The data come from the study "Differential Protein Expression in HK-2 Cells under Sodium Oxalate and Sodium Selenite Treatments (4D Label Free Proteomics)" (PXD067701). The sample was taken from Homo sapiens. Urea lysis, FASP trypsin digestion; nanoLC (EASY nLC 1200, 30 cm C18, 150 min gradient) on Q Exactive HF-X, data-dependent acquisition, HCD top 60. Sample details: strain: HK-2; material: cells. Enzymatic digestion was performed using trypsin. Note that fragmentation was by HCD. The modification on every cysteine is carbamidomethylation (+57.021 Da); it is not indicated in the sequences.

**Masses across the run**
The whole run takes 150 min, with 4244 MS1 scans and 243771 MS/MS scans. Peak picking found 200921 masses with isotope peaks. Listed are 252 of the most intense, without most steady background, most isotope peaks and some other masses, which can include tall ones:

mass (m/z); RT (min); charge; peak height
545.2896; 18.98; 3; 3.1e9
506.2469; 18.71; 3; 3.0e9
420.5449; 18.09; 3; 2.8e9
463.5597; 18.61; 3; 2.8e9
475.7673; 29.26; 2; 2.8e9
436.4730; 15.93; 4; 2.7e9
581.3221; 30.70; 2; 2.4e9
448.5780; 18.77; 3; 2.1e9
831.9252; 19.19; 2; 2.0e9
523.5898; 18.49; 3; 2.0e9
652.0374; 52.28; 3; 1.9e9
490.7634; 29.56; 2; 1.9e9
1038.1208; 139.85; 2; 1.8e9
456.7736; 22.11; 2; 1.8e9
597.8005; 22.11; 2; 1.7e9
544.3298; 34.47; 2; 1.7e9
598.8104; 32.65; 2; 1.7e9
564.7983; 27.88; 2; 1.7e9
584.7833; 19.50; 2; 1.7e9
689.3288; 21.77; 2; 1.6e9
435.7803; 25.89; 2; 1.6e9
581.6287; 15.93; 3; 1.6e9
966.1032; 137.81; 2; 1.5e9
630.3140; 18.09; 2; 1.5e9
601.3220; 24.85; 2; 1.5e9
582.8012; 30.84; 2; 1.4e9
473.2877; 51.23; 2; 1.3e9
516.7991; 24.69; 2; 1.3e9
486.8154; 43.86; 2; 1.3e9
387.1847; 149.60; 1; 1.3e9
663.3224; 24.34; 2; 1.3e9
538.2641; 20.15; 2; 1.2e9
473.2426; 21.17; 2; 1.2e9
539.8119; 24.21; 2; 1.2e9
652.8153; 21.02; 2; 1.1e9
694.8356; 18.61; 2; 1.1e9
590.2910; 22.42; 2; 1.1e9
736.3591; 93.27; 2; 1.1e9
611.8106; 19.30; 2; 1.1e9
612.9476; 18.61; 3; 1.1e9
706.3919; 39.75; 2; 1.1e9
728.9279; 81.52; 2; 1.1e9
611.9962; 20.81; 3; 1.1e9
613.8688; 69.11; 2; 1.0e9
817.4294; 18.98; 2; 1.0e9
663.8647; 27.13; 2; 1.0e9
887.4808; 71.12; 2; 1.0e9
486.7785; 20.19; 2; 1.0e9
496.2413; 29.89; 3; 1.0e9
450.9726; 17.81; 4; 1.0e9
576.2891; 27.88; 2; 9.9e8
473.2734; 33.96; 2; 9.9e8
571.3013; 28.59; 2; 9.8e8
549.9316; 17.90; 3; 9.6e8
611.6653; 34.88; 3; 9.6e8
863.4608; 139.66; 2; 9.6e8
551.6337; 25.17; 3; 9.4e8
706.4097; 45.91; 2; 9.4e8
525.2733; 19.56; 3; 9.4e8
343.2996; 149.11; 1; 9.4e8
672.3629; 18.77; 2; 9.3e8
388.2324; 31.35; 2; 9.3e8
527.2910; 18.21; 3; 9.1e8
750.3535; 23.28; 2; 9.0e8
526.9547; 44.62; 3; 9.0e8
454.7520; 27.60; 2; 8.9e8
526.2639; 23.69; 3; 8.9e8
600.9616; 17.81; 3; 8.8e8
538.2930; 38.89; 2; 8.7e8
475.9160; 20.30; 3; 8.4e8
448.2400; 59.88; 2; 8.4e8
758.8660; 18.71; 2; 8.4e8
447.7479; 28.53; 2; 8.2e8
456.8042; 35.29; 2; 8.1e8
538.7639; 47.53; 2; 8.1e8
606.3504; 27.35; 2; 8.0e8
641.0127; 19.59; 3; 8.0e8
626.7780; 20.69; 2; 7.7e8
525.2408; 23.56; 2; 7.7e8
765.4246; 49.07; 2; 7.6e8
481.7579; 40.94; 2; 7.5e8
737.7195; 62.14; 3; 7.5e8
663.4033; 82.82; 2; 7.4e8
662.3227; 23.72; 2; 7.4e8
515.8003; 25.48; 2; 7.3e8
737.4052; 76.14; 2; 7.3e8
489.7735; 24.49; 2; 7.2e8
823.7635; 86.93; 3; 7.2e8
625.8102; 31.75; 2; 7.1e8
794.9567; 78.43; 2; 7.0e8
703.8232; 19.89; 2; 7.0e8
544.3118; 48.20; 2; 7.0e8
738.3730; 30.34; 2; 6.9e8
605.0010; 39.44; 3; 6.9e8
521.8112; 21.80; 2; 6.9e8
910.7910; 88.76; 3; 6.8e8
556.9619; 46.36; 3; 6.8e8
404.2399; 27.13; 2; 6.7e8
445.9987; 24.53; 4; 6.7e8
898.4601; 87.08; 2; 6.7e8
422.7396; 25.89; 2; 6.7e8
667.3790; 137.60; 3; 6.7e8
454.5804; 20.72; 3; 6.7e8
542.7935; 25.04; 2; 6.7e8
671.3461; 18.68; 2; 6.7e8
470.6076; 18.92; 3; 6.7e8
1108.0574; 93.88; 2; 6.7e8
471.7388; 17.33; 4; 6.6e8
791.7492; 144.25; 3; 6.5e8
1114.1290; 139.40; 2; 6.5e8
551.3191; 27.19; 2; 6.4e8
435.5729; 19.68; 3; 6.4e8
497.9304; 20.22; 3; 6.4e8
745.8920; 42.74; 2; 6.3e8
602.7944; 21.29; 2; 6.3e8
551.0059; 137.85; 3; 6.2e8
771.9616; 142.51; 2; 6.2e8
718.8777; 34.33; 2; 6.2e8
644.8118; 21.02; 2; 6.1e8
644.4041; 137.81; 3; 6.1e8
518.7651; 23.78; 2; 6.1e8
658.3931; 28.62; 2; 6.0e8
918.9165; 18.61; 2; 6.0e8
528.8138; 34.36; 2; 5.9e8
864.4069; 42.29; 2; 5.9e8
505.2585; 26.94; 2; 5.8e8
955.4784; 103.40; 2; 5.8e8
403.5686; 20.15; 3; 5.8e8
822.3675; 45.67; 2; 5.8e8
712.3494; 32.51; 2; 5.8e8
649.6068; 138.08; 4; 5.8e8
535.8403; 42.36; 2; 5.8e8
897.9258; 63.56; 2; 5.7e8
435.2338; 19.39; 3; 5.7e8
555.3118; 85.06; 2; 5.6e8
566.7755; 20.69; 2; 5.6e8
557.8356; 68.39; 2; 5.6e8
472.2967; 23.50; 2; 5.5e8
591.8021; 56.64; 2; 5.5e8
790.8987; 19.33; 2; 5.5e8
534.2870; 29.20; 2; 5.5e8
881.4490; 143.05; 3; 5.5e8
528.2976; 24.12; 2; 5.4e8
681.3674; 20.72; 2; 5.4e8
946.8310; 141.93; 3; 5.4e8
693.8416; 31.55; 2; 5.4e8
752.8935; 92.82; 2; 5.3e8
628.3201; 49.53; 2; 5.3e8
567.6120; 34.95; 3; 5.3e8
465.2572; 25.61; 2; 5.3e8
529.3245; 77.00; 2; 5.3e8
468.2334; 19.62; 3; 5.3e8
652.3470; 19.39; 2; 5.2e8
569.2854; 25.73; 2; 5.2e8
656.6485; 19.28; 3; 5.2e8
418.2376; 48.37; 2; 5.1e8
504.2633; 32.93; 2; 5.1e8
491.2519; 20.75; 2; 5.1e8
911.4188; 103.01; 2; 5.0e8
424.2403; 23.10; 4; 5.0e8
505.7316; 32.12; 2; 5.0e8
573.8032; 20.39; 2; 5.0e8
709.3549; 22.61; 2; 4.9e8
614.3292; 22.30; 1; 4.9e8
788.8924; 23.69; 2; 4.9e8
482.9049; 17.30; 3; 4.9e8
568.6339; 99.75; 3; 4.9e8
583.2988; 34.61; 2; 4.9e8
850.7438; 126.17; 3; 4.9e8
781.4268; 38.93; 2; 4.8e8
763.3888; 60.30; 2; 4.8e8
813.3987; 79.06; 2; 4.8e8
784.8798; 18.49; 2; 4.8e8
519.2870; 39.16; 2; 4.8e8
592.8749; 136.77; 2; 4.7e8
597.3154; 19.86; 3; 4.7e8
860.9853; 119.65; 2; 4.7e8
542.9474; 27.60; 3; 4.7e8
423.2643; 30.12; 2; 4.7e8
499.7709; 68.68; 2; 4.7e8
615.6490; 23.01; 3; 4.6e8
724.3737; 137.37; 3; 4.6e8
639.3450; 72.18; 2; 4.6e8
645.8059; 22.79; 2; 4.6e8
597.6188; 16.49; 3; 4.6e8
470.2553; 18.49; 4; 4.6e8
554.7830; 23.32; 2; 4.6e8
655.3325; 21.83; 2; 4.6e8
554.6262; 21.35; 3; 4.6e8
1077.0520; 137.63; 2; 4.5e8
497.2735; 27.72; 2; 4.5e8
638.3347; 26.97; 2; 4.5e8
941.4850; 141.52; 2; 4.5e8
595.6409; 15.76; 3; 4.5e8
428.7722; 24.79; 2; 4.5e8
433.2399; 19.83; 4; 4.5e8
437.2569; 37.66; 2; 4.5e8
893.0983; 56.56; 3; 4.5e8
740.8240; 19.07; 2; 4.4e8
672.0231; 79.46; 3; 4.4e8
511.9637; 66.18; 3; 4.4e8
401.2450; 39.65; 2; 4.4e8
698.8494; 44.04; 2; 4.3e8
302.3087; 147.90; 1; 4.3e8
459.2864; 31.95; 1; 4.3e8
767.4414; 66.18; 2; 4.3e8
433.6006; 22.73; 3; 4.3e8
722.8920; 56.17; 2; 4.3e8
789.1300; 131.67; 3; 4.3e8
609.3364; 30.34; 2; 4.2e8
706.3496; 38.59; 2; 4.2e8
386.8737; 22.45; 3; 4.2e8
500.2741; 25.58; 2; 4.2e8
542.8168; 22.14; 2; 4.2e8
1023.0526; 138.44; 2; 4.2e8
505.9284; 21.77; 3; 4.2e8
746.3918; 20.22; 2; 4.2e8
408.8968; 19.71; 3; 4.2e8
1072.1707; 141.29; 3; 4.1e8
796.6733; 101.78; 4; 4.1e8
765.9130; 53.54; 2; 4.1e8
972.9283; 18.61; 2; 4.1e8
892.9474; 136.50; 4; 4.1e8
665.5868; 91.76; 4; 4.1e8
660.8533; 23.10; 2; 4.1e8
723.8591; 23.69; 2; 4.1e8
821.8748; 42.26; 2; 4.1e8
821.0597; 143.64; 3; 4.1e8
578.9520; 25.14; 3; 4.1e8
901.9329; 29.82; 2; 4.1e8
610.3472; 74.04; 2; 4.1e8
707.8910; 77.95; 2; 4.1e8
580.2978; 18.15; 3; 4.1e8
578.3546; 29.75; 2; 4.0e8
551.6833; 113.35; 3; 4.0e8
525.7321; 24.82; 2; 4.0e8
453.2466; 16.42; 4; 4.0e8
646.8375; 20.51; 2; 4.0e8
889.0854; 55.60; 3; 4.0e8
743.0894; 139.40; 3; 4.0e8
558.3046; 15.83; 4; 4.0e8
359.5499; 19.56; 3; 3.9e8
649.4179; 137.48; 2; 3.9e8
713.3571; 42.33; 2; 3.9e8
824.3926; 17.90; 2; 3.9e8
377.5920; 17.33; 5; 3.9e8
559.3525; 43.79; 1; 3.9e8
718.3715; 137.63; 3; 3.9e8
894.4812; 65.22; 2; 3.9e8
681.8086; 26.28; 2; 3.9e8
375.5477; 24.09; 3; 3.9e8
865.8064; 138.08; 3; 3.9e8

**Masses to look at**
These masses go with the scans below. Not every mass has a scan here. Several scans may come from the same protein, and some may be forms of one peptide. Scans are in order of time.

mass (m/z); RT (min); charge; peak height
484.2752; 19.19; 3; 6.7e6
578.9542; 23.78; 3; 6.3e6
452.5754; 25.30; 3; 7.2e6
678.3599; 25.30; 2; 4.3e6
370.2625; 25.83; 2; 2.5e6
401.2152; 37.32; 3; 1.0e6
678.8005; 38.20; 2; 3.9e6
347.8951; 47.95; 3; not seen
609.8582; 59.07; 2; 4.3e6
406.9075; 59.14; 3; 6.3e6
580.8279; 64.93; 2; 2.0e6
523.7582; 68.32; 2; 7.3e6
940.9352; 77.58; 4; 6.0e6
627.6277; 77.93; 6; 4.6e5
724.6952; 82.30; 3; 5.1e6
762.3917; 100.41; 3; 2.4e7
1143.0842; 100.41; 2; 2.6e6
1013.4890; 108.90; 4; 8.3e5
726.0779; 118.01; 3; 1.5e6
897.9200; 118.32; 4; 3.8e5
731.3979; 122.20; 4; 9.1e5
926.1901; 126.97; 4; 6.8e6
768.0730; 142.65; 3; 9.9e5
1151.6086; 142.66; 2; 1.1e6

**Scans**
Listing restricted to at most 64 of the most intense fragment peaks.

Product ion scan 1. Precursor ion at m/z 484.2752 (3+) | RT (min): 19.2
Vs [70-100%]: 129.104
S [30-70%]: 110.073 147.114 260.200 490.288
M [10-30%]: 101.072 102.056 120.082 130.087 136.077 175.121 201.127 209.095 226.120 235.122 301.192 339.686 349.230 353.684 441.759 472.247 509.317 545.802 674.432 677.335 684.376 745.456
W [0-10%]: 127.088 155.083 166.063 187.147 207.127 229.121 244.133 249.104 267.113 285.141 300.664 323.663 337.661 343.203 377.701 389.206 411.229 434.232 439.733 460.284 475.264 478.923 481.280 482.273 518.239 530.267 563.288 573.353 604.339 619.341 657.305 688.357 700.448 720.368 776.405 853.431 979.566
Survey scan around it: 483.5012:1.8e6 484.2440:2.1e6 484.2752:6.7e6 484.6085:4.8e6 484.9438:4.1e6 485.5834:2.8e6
Top candidate: DKVEPHATIAEIK (0.99)
Labelled peaks:
immonium E 102.056
immonium H 110.073
y1-H2O 129.104
y1-NH3 130.087
y1 147.114
b2-H2O 226.120
b2 244.133
y2 260.200
b3 343.203
b6++ 353.684
b7++ 389.206
b8++ 439.733
y8++ 441.759
y4 460.284
b4 472.247
y9-H2O++ 481.280
y9++ 490.288
y10-H2O++ 545.802
y11++ 604.339
b6-H2O 688.357
y7 745.456
y9 979.566

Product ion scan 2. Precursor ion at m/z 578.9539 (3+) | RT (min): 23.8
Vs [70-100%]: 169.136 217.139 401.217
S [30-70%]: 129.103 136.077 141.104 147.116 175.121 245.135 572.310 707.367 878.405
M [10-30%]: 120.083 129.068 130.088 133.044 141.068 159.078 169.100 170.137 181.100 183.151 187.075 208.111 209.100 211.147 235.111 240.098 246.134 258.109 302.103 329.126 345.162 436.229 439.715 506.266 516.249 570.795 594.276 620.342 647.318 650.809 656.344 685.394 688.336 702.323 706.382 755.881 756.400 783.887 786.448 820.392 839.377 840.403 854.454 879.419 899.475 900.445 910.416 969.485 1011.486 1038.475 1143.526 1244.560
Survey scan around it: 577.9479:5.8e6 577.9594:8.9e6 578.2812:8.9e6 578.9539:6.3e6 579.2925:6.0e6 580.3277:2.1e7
Top candidate: PACLAALQAHADDPER (0.99)
Labelled peaks:
immonium C(cam) 133.044
a2 141.104
b2 169.100
y1 175.121
y3 401.217
y4 516.249
y12++ 647.318
y6 702.323
y14++ 783.887
y7 839.377
y8 910.416
y9 1038.475

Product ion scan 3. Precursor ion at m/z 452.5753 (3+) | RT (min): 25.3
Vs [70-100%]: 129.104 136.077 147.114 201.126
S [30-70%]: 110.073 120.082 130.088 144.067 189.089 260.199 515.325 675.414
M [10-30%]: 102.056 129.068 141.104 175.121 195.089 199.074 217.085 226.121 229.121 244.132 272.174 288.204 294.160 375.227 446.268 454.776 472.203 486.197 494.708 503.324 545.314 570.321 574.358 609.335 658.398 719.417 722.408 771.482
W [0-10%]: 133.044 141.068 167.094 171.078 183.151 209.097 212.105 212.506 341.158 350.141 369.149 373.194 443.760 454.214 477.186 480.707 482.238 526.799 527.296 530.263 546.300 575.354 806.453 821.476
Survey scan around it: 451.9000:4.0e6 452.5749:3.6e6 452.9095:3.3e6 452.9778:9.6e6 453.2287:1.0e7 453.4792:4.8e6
Top candidate: DTSSGHLIQELR (0.99)
Labelled peaks:
immonium E 102.056
immonium H 110.073
y1 175.121
a2 189.089
b2-H2O 199.074
b2 217.085
y2 288.204
y7-NH3++ 446.268
y7++ 454.776
y9++ 526.799
y4-H2O 527.296
y4 545.314
y10++ 570.321
y5 658.398
y6 771.482

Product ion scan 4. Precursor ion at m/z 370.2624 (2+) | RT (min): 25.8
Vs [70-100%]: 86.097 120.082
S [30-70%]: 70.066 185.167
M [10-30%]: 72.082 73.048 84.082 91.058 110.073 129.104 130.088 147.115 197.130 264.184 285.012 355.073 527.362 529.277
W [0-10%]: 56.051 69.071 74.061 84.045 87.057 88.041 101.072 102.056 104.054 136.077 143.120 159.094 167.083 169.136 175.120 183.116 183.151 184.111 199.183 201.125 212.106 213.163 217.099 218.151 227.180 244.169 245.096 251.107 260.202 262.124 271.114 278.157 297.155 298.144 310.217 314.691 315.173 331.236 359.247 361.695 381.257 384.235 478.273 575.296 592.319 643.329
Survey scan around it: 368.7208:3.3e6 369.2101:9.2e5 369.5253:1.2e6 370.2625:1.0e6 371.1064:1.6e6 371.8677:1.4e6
Top candidate: IVPVIAK (0.95)
Labelled peaks:
immonium P 70.066
immonium V 72.082
immonium K-NH3 84.082
immonium L/I 86.097
y1-H2O 129.104
y1-NH3 130.088
y1 147.115
internal VP-CO 169.136
a2 185.167
internal VP 197.130
y2-NH3 201.125
b2 213.163
y2 218.151
y5++ 264.184
b3 310.217
y3 331.236
internal PVIA 381.257
y5 527.362

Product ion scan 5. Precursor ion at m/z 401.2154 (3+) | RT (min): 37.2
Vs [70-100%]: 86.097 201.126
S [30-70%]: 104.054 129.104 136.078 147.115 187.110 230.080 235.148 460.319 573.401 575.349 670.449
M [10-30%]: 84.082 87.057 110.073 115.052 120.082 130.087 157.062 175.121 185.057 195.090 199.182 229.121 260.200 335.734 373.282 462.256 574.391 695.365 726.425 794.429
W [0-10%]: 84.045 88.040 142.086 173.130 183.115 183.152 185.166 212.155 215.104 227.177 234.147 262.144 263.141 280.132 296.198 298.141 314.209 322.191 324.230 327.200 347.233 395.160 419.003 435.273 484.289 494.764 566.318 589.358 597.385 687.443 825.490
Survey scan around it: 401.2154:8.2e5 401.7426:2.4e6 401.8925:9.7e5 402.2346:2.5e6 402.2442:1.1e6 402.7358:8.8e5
Top candidate: GGVGHVEMLFR (0.98)
Labelled peaks:
immonium E-H2O 84.045
immonium L/I 86.097
a2 87.057
immonium M 104.054
immonium H 110.073
b2 115.052
immonium F 120.082
y1 175.121
y2 322.191
y3 435.273
y8++ 494.764
y4 566.318
y5 695.365
y6 794.429

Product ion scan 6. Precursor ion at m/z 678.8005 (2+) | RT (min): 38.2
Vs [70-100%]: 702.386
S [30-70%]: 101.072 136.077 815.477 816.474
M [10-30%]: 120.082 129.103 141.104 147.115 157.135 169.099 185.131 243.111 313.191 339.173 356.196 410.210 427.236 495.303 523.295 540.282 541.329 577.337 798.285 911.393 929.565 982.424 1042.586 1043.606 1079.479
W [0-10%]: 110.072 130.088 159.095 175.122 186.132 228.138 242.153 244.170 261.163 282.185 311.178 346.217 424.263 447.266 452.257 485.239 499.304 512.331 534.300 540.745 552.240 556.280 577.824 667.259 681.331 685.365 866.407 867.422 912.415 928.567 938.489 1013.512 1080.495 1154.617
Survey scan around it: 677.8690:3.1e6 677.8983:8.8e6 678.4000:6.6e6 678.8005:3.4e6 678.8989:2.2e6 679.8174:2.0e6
Top candidate: GGYPALMDCMNK (0.95)
Labelled peaks:
y1-H2O 129.103
y1-NH3 130.088
immonium Y 136.077
y1 147.115
y2 261.163
y4 552.240
y5 667.259
y7 911.393
y8 982.424
y9 1079.479

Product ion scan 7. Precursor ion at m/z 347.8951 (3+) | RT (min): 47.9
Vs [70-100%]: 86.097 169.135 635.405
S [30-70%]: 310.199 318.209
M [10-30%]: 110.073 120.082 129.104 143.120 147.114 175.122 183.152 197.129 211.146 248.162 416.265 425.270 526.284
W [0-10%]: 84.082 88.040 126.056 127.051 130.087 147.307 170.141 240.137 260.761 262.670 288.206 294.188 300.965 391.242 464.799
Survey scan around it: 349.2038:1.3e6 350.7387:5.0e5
Top candidate: LPPVPLHLR (0.99)
Labelled peaks:
immonium L/I 86.097
immonium H 110.073
internal PV-CO 169.135
y1 175.122
a2 183.152
internal PV 197.129
b2 211.146
y2 288.206
y8+++ 310.199
y5++ 318.209
internal PPVP 391.242
y7++ 416.265
y3 425.270
y8++ 464.799
y5 635.405

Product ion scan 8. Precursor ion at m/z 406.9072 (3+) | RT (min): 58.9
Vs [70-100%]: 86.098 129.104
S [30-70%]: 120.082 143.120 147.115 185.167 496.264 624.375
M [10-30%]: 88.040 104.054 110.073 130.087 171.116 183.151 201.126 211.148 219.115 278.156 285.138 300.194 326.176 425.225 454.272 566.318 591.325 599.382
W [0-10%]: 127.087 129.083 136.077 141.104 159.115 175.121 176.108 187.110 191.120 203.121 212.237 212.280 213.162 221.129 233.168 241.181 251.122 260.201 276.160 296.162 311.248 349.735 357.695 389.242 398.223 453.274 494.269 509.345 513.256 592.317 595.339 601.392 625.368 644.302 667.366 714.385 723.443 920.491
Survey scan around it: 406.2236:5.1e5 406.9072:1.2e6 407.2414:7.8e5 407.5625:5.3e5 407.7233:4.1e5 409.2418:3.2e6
Top candidate: GLKPLDVAFMK (0.99)
Labelled peaks:
immonium L/I 86.098
immonium D 88.040
immonium M 104.054
immonium F 120.082
y1-H2O 129.104
y1-NH3 130.087
b3-H2O++ 141.104
a2 143.120
y1 147.115
b2 171.116
internal AF-CO 191.120
internal AF 219.115
y2 278.156
internal PLD 326.176
y3 425.225
internal KPLD 454.272
y4 496.264
b5 509.345
y5 595.339
b6 624.375
b7 723.443
y8 920.491

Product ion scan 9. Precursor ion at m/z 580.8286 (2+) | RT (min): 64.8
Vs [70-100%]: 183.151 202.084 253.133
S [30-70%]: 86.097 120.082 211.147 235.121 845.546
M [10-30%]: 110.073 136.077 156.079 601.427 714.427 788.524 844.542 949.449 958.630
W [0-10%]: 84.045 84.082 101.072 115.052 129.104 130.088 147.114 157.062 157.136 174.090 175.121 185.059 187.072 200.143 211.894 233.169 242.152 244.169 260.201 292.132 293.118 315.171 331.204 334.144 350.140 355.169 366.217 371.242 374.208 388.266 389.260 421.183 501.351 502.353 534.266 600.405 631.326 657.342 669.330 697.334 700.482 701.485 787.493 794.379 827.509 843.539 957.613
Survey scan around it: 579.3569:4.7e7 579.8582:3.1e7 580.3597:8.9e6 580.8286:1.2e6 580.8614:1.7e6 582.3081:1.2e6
Top candidate: DAFLAQALSPK (0.65); else other (0.35)
Labelled peaks:
immonium Q-NH3 84.045
immonium K-NH3 84.082
immonium L/I 86.097
immonium Q 101.072
immonium F 120.082
y1-H2O 129.104
y1-NH3 130.088
y1 147.114
b2 187.072
y2 244.169
y3 331.204
b3 334.144
y7 714.427
y8 827.509

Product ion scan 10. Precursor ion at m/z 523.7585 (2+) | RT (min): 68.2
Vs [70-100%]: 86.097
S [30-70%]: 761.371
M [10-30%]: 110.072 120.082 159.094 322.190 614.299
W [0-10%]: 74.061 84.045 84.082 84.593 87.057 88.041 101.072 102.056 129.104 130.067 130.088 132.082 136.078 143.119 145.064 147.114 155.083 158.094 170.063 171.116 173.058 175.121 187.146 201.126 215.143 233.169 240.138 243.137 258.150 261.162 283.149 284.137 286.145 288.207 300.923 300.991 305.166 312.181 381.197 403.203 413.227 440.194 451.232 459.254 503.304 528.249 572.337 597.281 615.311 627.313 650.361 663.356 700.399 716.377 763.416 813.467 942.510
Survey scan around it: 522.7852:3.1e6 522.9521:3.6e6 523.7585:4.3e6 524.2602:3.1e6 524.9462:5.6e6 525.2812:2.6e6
Top candidate: DGIFYEFR (0.99)
Labelled peaks:
immonium E-H2O 84.045
immonium L/I 86.097
a1 88.041
immonium E 102.056
immonium F 120.082
immonium Y 136.078
internal GI-CO 143.119
a2 145.064
y1-NH3 158.094
internal GI 171.116
b2 173.058
y1 175.121
internal IF-CO 233.169
a3 258.150
internal IF 261.162
b3 286.145
y2-NH3 305.166
y2 322.190
y3 451.232
y4-NH3 597.281
y4 614.299
y5 761.371

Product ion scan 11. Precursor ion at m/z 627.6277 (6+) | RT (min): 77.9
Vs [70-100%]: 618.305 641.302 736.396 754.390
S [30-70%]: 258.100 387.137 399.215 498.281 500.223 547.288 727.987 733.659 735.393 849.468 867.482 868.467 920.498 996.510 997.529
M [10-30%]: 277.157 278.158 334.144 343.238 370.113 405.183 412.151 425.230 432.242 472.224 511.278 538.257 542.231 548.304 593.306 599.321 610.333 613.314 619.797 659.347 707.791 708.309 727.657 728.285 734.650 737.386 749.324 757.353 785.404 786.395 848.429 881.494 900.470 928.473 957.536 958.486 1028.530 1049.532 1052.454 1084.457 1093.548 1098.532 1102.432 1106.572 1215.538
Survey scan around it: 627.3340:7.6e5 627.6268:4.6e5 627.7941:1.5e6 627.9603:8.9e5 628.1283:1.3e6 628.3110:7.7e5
Top candidate: EGNELYHCVIYLAPGDYHCFHSPTDWTVSHR (0.60); else other (0.40)
Labelled peaks:
y3 399.215
b4-H2O 412.151
y4 498.281
y5 599.321
y18+++ 733.659
y6 785.404
b9-H2O 1084.457
y9 1098.532
b10 1215.538

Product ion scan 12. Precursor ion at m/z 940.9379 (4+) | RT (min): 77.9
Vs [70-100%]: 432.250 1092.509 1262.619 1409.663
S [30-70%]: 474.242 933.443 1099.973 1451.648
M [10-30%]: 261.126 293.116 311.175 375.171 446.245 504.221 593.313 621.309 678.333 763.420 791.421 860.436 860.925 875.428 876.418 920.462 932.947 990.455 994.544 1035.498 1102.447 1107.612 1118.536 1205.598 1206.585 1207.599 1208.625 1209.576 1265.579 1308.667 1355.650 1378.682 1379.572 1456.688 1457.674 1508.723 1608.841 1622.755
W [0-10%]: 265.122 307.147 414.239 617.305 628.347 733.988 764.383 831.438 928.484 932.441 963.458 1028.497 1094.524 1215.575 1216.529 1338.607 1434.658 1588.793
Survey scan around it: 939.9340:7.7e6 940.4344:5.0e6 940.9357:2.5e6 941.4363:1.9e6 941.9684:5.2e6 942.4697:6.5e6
Top candidate: EGNELYHCVIYLAPGDYHCFHSPTDWTVSHR (0.60); else other (0.40)
Labelled peaks:
y18++ 1099.973
b9 1102.447

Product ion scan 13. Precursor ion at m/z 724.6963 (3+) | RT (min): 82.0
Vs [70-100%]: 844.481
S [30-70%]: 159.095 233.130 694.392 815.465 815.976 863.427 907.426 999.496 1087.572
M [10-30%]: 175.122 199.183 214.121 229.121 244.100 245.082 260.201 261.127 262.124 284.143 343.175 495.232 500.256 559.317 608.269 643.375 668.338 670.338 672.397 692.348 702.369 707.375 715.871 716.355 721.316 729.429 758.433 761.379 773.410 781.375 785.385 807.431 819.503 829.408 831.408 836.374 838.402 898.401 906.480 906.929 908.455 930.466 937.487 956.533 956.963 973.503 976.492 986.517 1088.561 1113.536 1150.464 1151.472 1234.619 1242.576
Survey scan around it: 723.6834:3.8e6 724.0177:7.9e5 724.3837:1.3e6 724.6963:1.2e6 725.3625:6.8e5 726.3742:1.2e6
Top candidate: YPWGVVEVENPEHNDFLK (0.99)
Labelled peaks:
immonium W 159.095
a2 233.130
y2 260.201
b2 261.127
y8++ 500.256
y17+++ 670.338
b6 702.369
y6 773.410
y13++ 785.385
b7 831.408
y15++ 863.427
b8 930.466
y8 999.496
y9 1113.536
y10 1242.576

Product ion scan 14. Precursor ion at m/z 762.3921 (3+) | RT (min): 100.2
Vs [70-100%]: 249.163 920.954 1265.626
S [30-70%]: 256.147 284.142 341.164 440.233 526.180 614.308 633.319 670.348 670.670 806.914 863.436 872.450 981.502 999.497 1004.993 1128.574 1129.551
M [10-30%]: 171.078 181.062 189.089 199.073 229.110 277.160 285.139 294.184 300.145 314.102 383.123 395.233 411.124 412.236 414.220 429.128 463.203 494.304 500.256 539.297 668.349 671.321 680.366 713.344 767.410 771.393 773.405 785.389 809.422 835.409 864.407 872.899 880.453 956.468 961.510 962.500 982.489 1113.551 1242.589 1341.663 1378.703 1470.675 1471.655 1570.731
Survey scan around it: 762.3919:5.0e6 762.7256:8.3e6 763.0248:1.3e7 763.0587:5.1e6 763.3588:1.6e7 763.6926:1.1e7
Relative to scan 13, the neutral mass is about 113.09 Da heavier. Shared peaks include scan 13's y6, y8, y8++, y9, y10, y13++ and y15++.
Top candidate: LYPWGVVEVENPEHNDFLK (0.99)
Labelled peaks:
a2 249.163
b2 277.160
internal PWG 341.164
internal PWGV 440.233
y8++ 500.256
internal PWGVVE 668.349
y11++ 671.321
y6 773.405
y13++ 785.389
y15++ 863.436
y16++ 956.468
y8-H2O 981.502
y8-NH3 982.489
y8 999.497
y17++ 1004.993
y9 1113.551
y10 1242.589
y11 1341.663
y12 1470.675
Probably co-isolated: ESDDPMAYIHFTAEGEVTFK, 3+, precursor 763.02. Ions: y2 294.184, y3 395.233, y4 494.304, y6 680.366, y8 880.453, y10 1128.574, y11 1265.626

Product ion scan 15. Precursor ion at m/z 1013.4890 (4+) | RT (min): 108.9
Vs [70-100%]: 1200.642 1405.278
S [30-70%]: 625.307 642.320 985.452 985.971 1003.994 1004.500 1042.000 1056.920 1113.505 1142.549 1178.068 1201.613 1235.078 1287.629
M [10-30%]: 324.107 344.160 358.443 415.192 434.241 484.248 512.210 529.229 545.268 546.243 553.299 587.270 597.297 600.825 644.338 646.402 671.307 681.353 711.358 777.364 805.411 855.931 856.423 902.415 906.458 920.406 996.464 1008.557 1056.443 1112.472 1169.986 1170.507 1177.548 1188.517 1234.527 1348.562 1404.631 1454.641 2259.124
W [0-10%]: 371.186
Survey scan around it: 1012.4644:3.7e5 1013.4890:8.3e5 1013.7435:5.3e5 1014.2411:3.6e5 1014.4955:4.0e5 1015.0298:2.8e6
Top candidate: GSQAANIYCINFNQDASLICVSSDHGTVHIFAAEDPK picked at isotope +1 (0.80); else other (0.20)
Labelled peaks:
b4 344.160
b5 415.192
b6-NH3 512.210
b6 529.229
b7-NH3 625.307
b7 642.320
y13++ 711.358
y7 777.364
y18++ 985.452
y19++ 1042.000
y22++ 1177.548
y23++ 1235.078

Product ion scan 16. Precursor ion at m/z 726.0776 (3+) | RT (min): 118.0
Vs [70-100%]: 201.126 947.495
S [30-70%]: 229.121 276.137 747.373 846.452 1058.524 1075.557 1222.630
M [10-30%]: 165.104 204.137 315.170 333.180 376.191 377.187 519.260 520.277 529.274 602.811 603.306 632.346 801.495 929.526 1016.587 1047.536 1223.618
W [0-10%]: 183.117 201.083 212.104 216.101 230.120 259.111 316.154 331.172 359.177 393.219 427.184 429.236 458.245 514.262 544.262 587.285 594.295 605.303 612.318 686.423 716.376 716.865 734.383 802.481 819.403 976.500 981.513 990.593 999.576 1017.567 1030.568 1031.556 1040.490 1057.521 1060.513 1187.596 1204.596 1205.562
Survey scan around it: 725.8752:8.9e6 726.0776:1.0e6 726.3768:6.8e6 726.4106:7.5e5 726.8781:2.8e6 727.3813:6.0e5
Top candidate: none found

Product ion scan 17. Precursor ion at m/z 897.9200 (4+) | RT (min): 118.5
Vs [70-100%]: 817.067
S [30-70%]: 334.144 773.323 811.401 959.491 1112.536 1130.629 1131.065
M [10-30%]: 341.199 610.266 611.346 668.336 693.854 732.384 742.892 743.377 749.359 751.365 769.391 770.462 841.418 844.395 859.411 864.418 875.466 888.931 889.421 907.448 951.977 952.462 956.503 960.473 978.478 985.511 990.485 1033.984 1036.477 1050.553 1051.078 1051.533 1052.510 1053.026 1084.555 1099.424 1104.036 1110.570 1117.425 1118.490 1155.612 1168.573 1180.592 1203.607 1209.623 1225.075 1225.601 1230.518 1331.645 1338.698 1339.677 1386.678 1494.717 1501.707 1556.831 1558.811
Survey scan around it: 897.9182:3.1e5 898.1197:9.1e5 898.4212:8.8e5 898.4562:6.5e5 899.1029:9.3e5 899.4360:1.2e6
Top candidate: HLDEDYPCSLVGNWNTWYGEQDQAVHLWR (0.60); else other (0.40)
Labelled peaks:
y4 611.346
y12++ 751.365
b6 773.323
y13++ 844.395
y16-NH3++ 1036.477
b9-H2O 1099.424
b9 1117.425
b10 1230.518
y12 1501.707

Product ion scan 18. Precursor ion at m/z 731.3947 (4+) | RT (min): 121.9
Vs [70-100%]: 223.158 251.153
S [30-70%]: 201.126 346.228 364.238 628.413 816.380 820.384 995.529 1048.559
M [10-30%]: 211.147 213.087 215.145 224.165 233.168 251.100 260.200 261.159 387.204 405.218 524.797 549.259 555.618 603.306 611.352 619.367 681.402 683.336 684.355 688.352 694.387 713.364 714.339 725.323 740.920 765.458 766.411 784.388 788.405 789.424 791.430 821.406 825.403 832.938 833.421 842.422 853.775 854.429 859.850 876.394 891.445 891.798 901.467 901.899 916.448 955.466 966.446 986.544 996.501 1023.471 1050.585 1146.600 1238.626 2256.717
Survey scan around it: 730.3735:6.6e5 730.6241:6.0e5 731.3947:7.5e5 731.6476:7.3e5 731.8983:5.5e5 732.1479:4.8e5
Top candidate: HILPDEDLASFHWSLLGPEHPLASLK (0.90)
Labelled peaks:
y4-NH3++ 201.126
internal LP 211.147
internal PD 213.087
a2 223.158
b2 251.153
y2 260.200
b3-H2O 346.228
b3 364.238
internal WSL 387.204
y10++ 524.797
y6 628.413
y13++ 681.402
b12++ 688.352
y7 765.458
b7 820.384
y22+++ 821.406
y23+++ 853.775
y24+++ 891.445
y18-H2O++ 986.544
y18++ 995.529
y10 1048.559
b11 1238.626

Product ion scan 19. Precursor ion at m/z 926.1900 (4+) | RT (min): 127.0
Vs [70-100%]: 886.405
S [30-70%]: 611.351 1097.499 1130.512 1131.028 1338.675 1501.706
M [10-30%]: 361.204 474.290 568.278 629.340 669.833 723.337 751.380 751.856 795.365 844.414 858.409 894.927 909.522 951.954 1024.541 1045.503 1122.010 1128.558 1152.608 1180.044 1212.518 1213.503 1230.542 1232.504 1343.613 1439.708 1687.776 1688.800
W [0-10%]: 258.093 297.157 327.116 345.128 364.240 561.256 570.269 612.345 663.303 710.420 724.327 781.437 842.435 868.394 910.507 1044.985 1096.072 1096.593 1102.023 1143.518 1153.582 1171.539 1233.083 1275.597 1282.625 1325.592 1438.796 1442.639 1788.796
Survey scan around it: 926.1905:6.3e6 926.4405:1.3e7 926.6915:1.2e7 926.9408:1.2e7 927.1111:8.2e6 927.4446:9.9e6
Top candidate: LHLDEDYPCSLVGNWNTWYGEQDQAVHLWR (0.99)
Labelled peaks:
internal PC 258.093
internal PCS-H2O 327.116
internal PCS 345.128
y2 361.204
b3 364.240
y3 474.290
y9-NH3++ 568.278
y4 611.351
b11-H2O++ 663.303
y11++ 669.833
y5 710.420
b6 723.337
y12++ 751.380
y6 781.437
y13++ 844.414
a7 858.409
b7-H2O 868.394
b7 886.405
y14++ 894.927
y7 909.522
y15++ 951.954
y8 1024.541
y16++ 1044.985
y17++ 1102.023
y18-NH3++ 1122.010
y18++ 1130.512
y9 1152.608
y19-NH3++ 1171.539
y19++ 1180.044
b10-H2O 1212.518
b10 1230.542
b11-H2O 1325.592
y11 1338.675
b11 1343.613
b12 1442.639
y12 1501.706
y13 1687.776

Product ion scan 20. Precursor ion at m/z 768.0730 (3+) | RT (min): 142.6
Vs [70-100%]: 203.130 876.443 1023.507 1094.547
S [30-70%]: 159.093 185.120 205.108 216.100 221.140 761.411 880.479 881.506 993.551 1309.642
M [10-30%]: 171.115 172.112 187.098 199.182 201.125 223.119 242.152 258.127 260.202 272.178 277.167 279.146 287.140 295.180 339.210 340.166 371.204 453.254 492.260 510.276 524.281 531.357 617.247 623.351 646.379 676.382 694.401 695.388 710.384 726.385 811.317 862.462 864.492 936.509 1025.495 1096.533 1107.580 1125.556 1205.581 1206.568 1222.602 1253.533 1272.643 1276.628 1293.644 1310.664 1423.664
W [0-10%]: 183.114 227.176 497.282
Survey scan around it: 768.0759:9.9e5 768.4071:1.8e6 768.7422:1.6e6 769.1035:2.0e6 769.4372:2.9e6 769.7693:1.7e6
Top candidate: GLGGPGAIAWISQAFDDDSALLK (0.99)
Labelled peaks:
immonium W 159.093
b2 171.115
internal IS-H2O 183.114
internal LL-CO 199.182
internal IS 201.125
internal SQ 216.100
internal LL 227.176
internal GAI 242.152
internal AW 258.127
y2 260.202
internal SQA 287.140
b7-H2O 492.260
b7 510.276
y5 531.357
b8 623.351
y6 646.379
b9-H2O 676.382
b9 694.401
y7 761.411
b10-H2O 862.462
y8 876.443
b10 880.479
b11 993.551
y9 1023.507
y10 1094.547
y11-NH3 1205.581
y11 1222.602
y12 1309.642

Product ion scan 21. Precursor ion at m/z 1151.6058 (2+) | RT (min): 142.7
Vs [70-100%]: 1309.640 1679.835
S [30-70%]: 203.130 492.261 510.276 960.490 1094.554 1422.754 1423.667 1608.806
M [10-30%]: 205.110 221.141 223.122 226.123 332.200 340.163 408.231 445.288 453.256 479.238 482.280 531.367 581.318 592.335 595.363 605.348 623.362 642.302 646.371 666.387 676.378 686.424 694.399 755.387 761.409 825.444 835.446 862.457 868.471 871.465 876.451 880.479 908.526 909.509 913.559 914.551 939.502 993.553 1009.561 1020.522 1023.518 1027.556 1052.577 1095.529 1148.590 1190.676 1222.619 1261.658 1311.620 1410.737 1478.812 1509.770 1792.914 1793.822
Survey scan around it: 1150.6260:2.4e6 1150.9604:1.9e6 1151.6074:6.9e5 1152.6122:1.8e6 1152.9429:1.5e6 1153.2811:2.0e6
The same neutral mass as scan 20, at another charge and at about the same time. Shared peaks include scan 20's y5, y6, y7, y8, y9, y10, y11 and y12.
Top candidate: GLGGPGAIAWISQAFDDDSALLK (0.90)
Labelled peaks:
internal PGA 226.123
a7 482.280
b7-H2O 492.261
b7 510.276
y5 531.367
a8 595.363
b8-H2O 605.348
b8 623.362
y6 646.371
b9-H2O 676.378
b9 694.399
y7 761.409
b10-H2O 862.457
y8 876.451
b10 880.479
b11 993.553
y9 1023.518
y10 1094.554
y11 1222.619
b14-H2O 1261.658
y12 1309.640
y13 1422.754
y14 1608.806
y15 1679.835
y16 1792.914

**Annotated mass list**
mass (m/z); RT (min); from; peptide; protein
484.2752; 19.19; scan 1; DKVEPHATIAEIK; TECR
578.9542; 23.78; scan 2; PACLAALQAHADDPER; DOHH
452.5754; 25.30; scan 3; DTSSGHLIQELR; WDR45B
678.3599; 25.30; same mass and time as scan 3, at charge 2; DTSSGHLIQELR; WDR45B
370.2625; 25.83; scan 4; IVPVIAK; SEPTIN2 (or a close relative)
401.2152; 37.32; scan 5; GGVGHVEMLFR; WDR45B
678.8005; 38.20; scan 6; GGYPALMDCMNK; NIPSNAP1
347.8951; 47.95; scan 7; LPPVPLHLR; WRNIP1
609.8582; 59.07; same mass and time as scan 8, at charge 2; GLKPLDVAFMK; SEPTIN2
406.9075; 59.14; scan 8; GLKPLDVAFMK; SEPTIN2
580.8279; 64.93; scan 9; DAFLAQALSPK (uncertain); FAM120A, if the peptide is right
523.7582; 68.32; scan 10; DGIFYEFR; NIPSNAP3A
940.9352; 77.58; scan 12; EGNELYHCVIYLAPGDYHCFHSPTDWTVSHR (uncertain); PISD, if the peptide is right
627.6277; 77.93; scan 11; EGNELYHCVIYLAPGDYHCFHSPTDWTVSHR (uncertain); PISD, if the peptide is right
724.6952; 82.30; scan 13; YPWGVVEVENPEHNDFLK; SEPTIN2
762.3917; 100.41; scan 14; LYPWGVVEVENPEHNDFLK; SEPTIN2
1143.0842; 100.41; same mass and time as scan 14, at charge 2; LYPWGVVEVENPEHNDFLK; SEPTIN2
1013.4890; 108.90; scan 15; GSQAANIYCINFNQDASLICVSSDHGTVHIFAAEDPK picked at isotope +1 (uncertain); WDR45B, if the peptide is right
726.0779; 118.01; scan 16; unknown; -
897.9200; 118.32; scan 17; HLDEDYPCSLVGNWNTWYGEQDQAVHLWR (uncertain); NIPSNAP1, if the peptide is right
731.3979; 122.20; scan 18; HILPDEDLASFHWSLLGPEHPLASLK; FAM120A
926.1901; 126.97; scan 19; LHLDEDYPCSLVGNWNTWYGEQDQAVHLWR; NIPSNAP1
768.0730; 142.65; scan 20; GLGGPGAIAWISQAFDDDSALLK; DOHH
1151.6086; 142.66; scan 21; GLGGPGAIAWISQAFDDDSALLK; DOHH

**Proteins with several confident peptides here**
- Scans 2, 20 and 21: 2 peptides of Deoxyhypusine hydroxylase (DOHH, Q9BU89). These scans cover residues 33-55 and 252-267 of its 302 residues.
- Scans 3 and 5: 2 peptides of WD repeat domain phosphoinositide-interacting protein 3 (WDR45B, Q5MNZ6). These scans cover residues 52-62 and 214-225 of its 344 residues. Scan 15 may belong here too.
- Scans 4, 8, 13 and 14: 4 peptides of Septin-2 (SEPTIN2, Q15019). These scans cover residues 159-169, 177-183 and 257-275 of its 361 residues. 1 of the peptides could also come from a close relative.
- Scans 6 and 19: 2 peptides of Protein NipSnap homolog 1 (NIPSNAP1, Q9BPW8). These scans cover residues 98-127 and 130-141 of its 284 residues. Scan 17 may belong here too.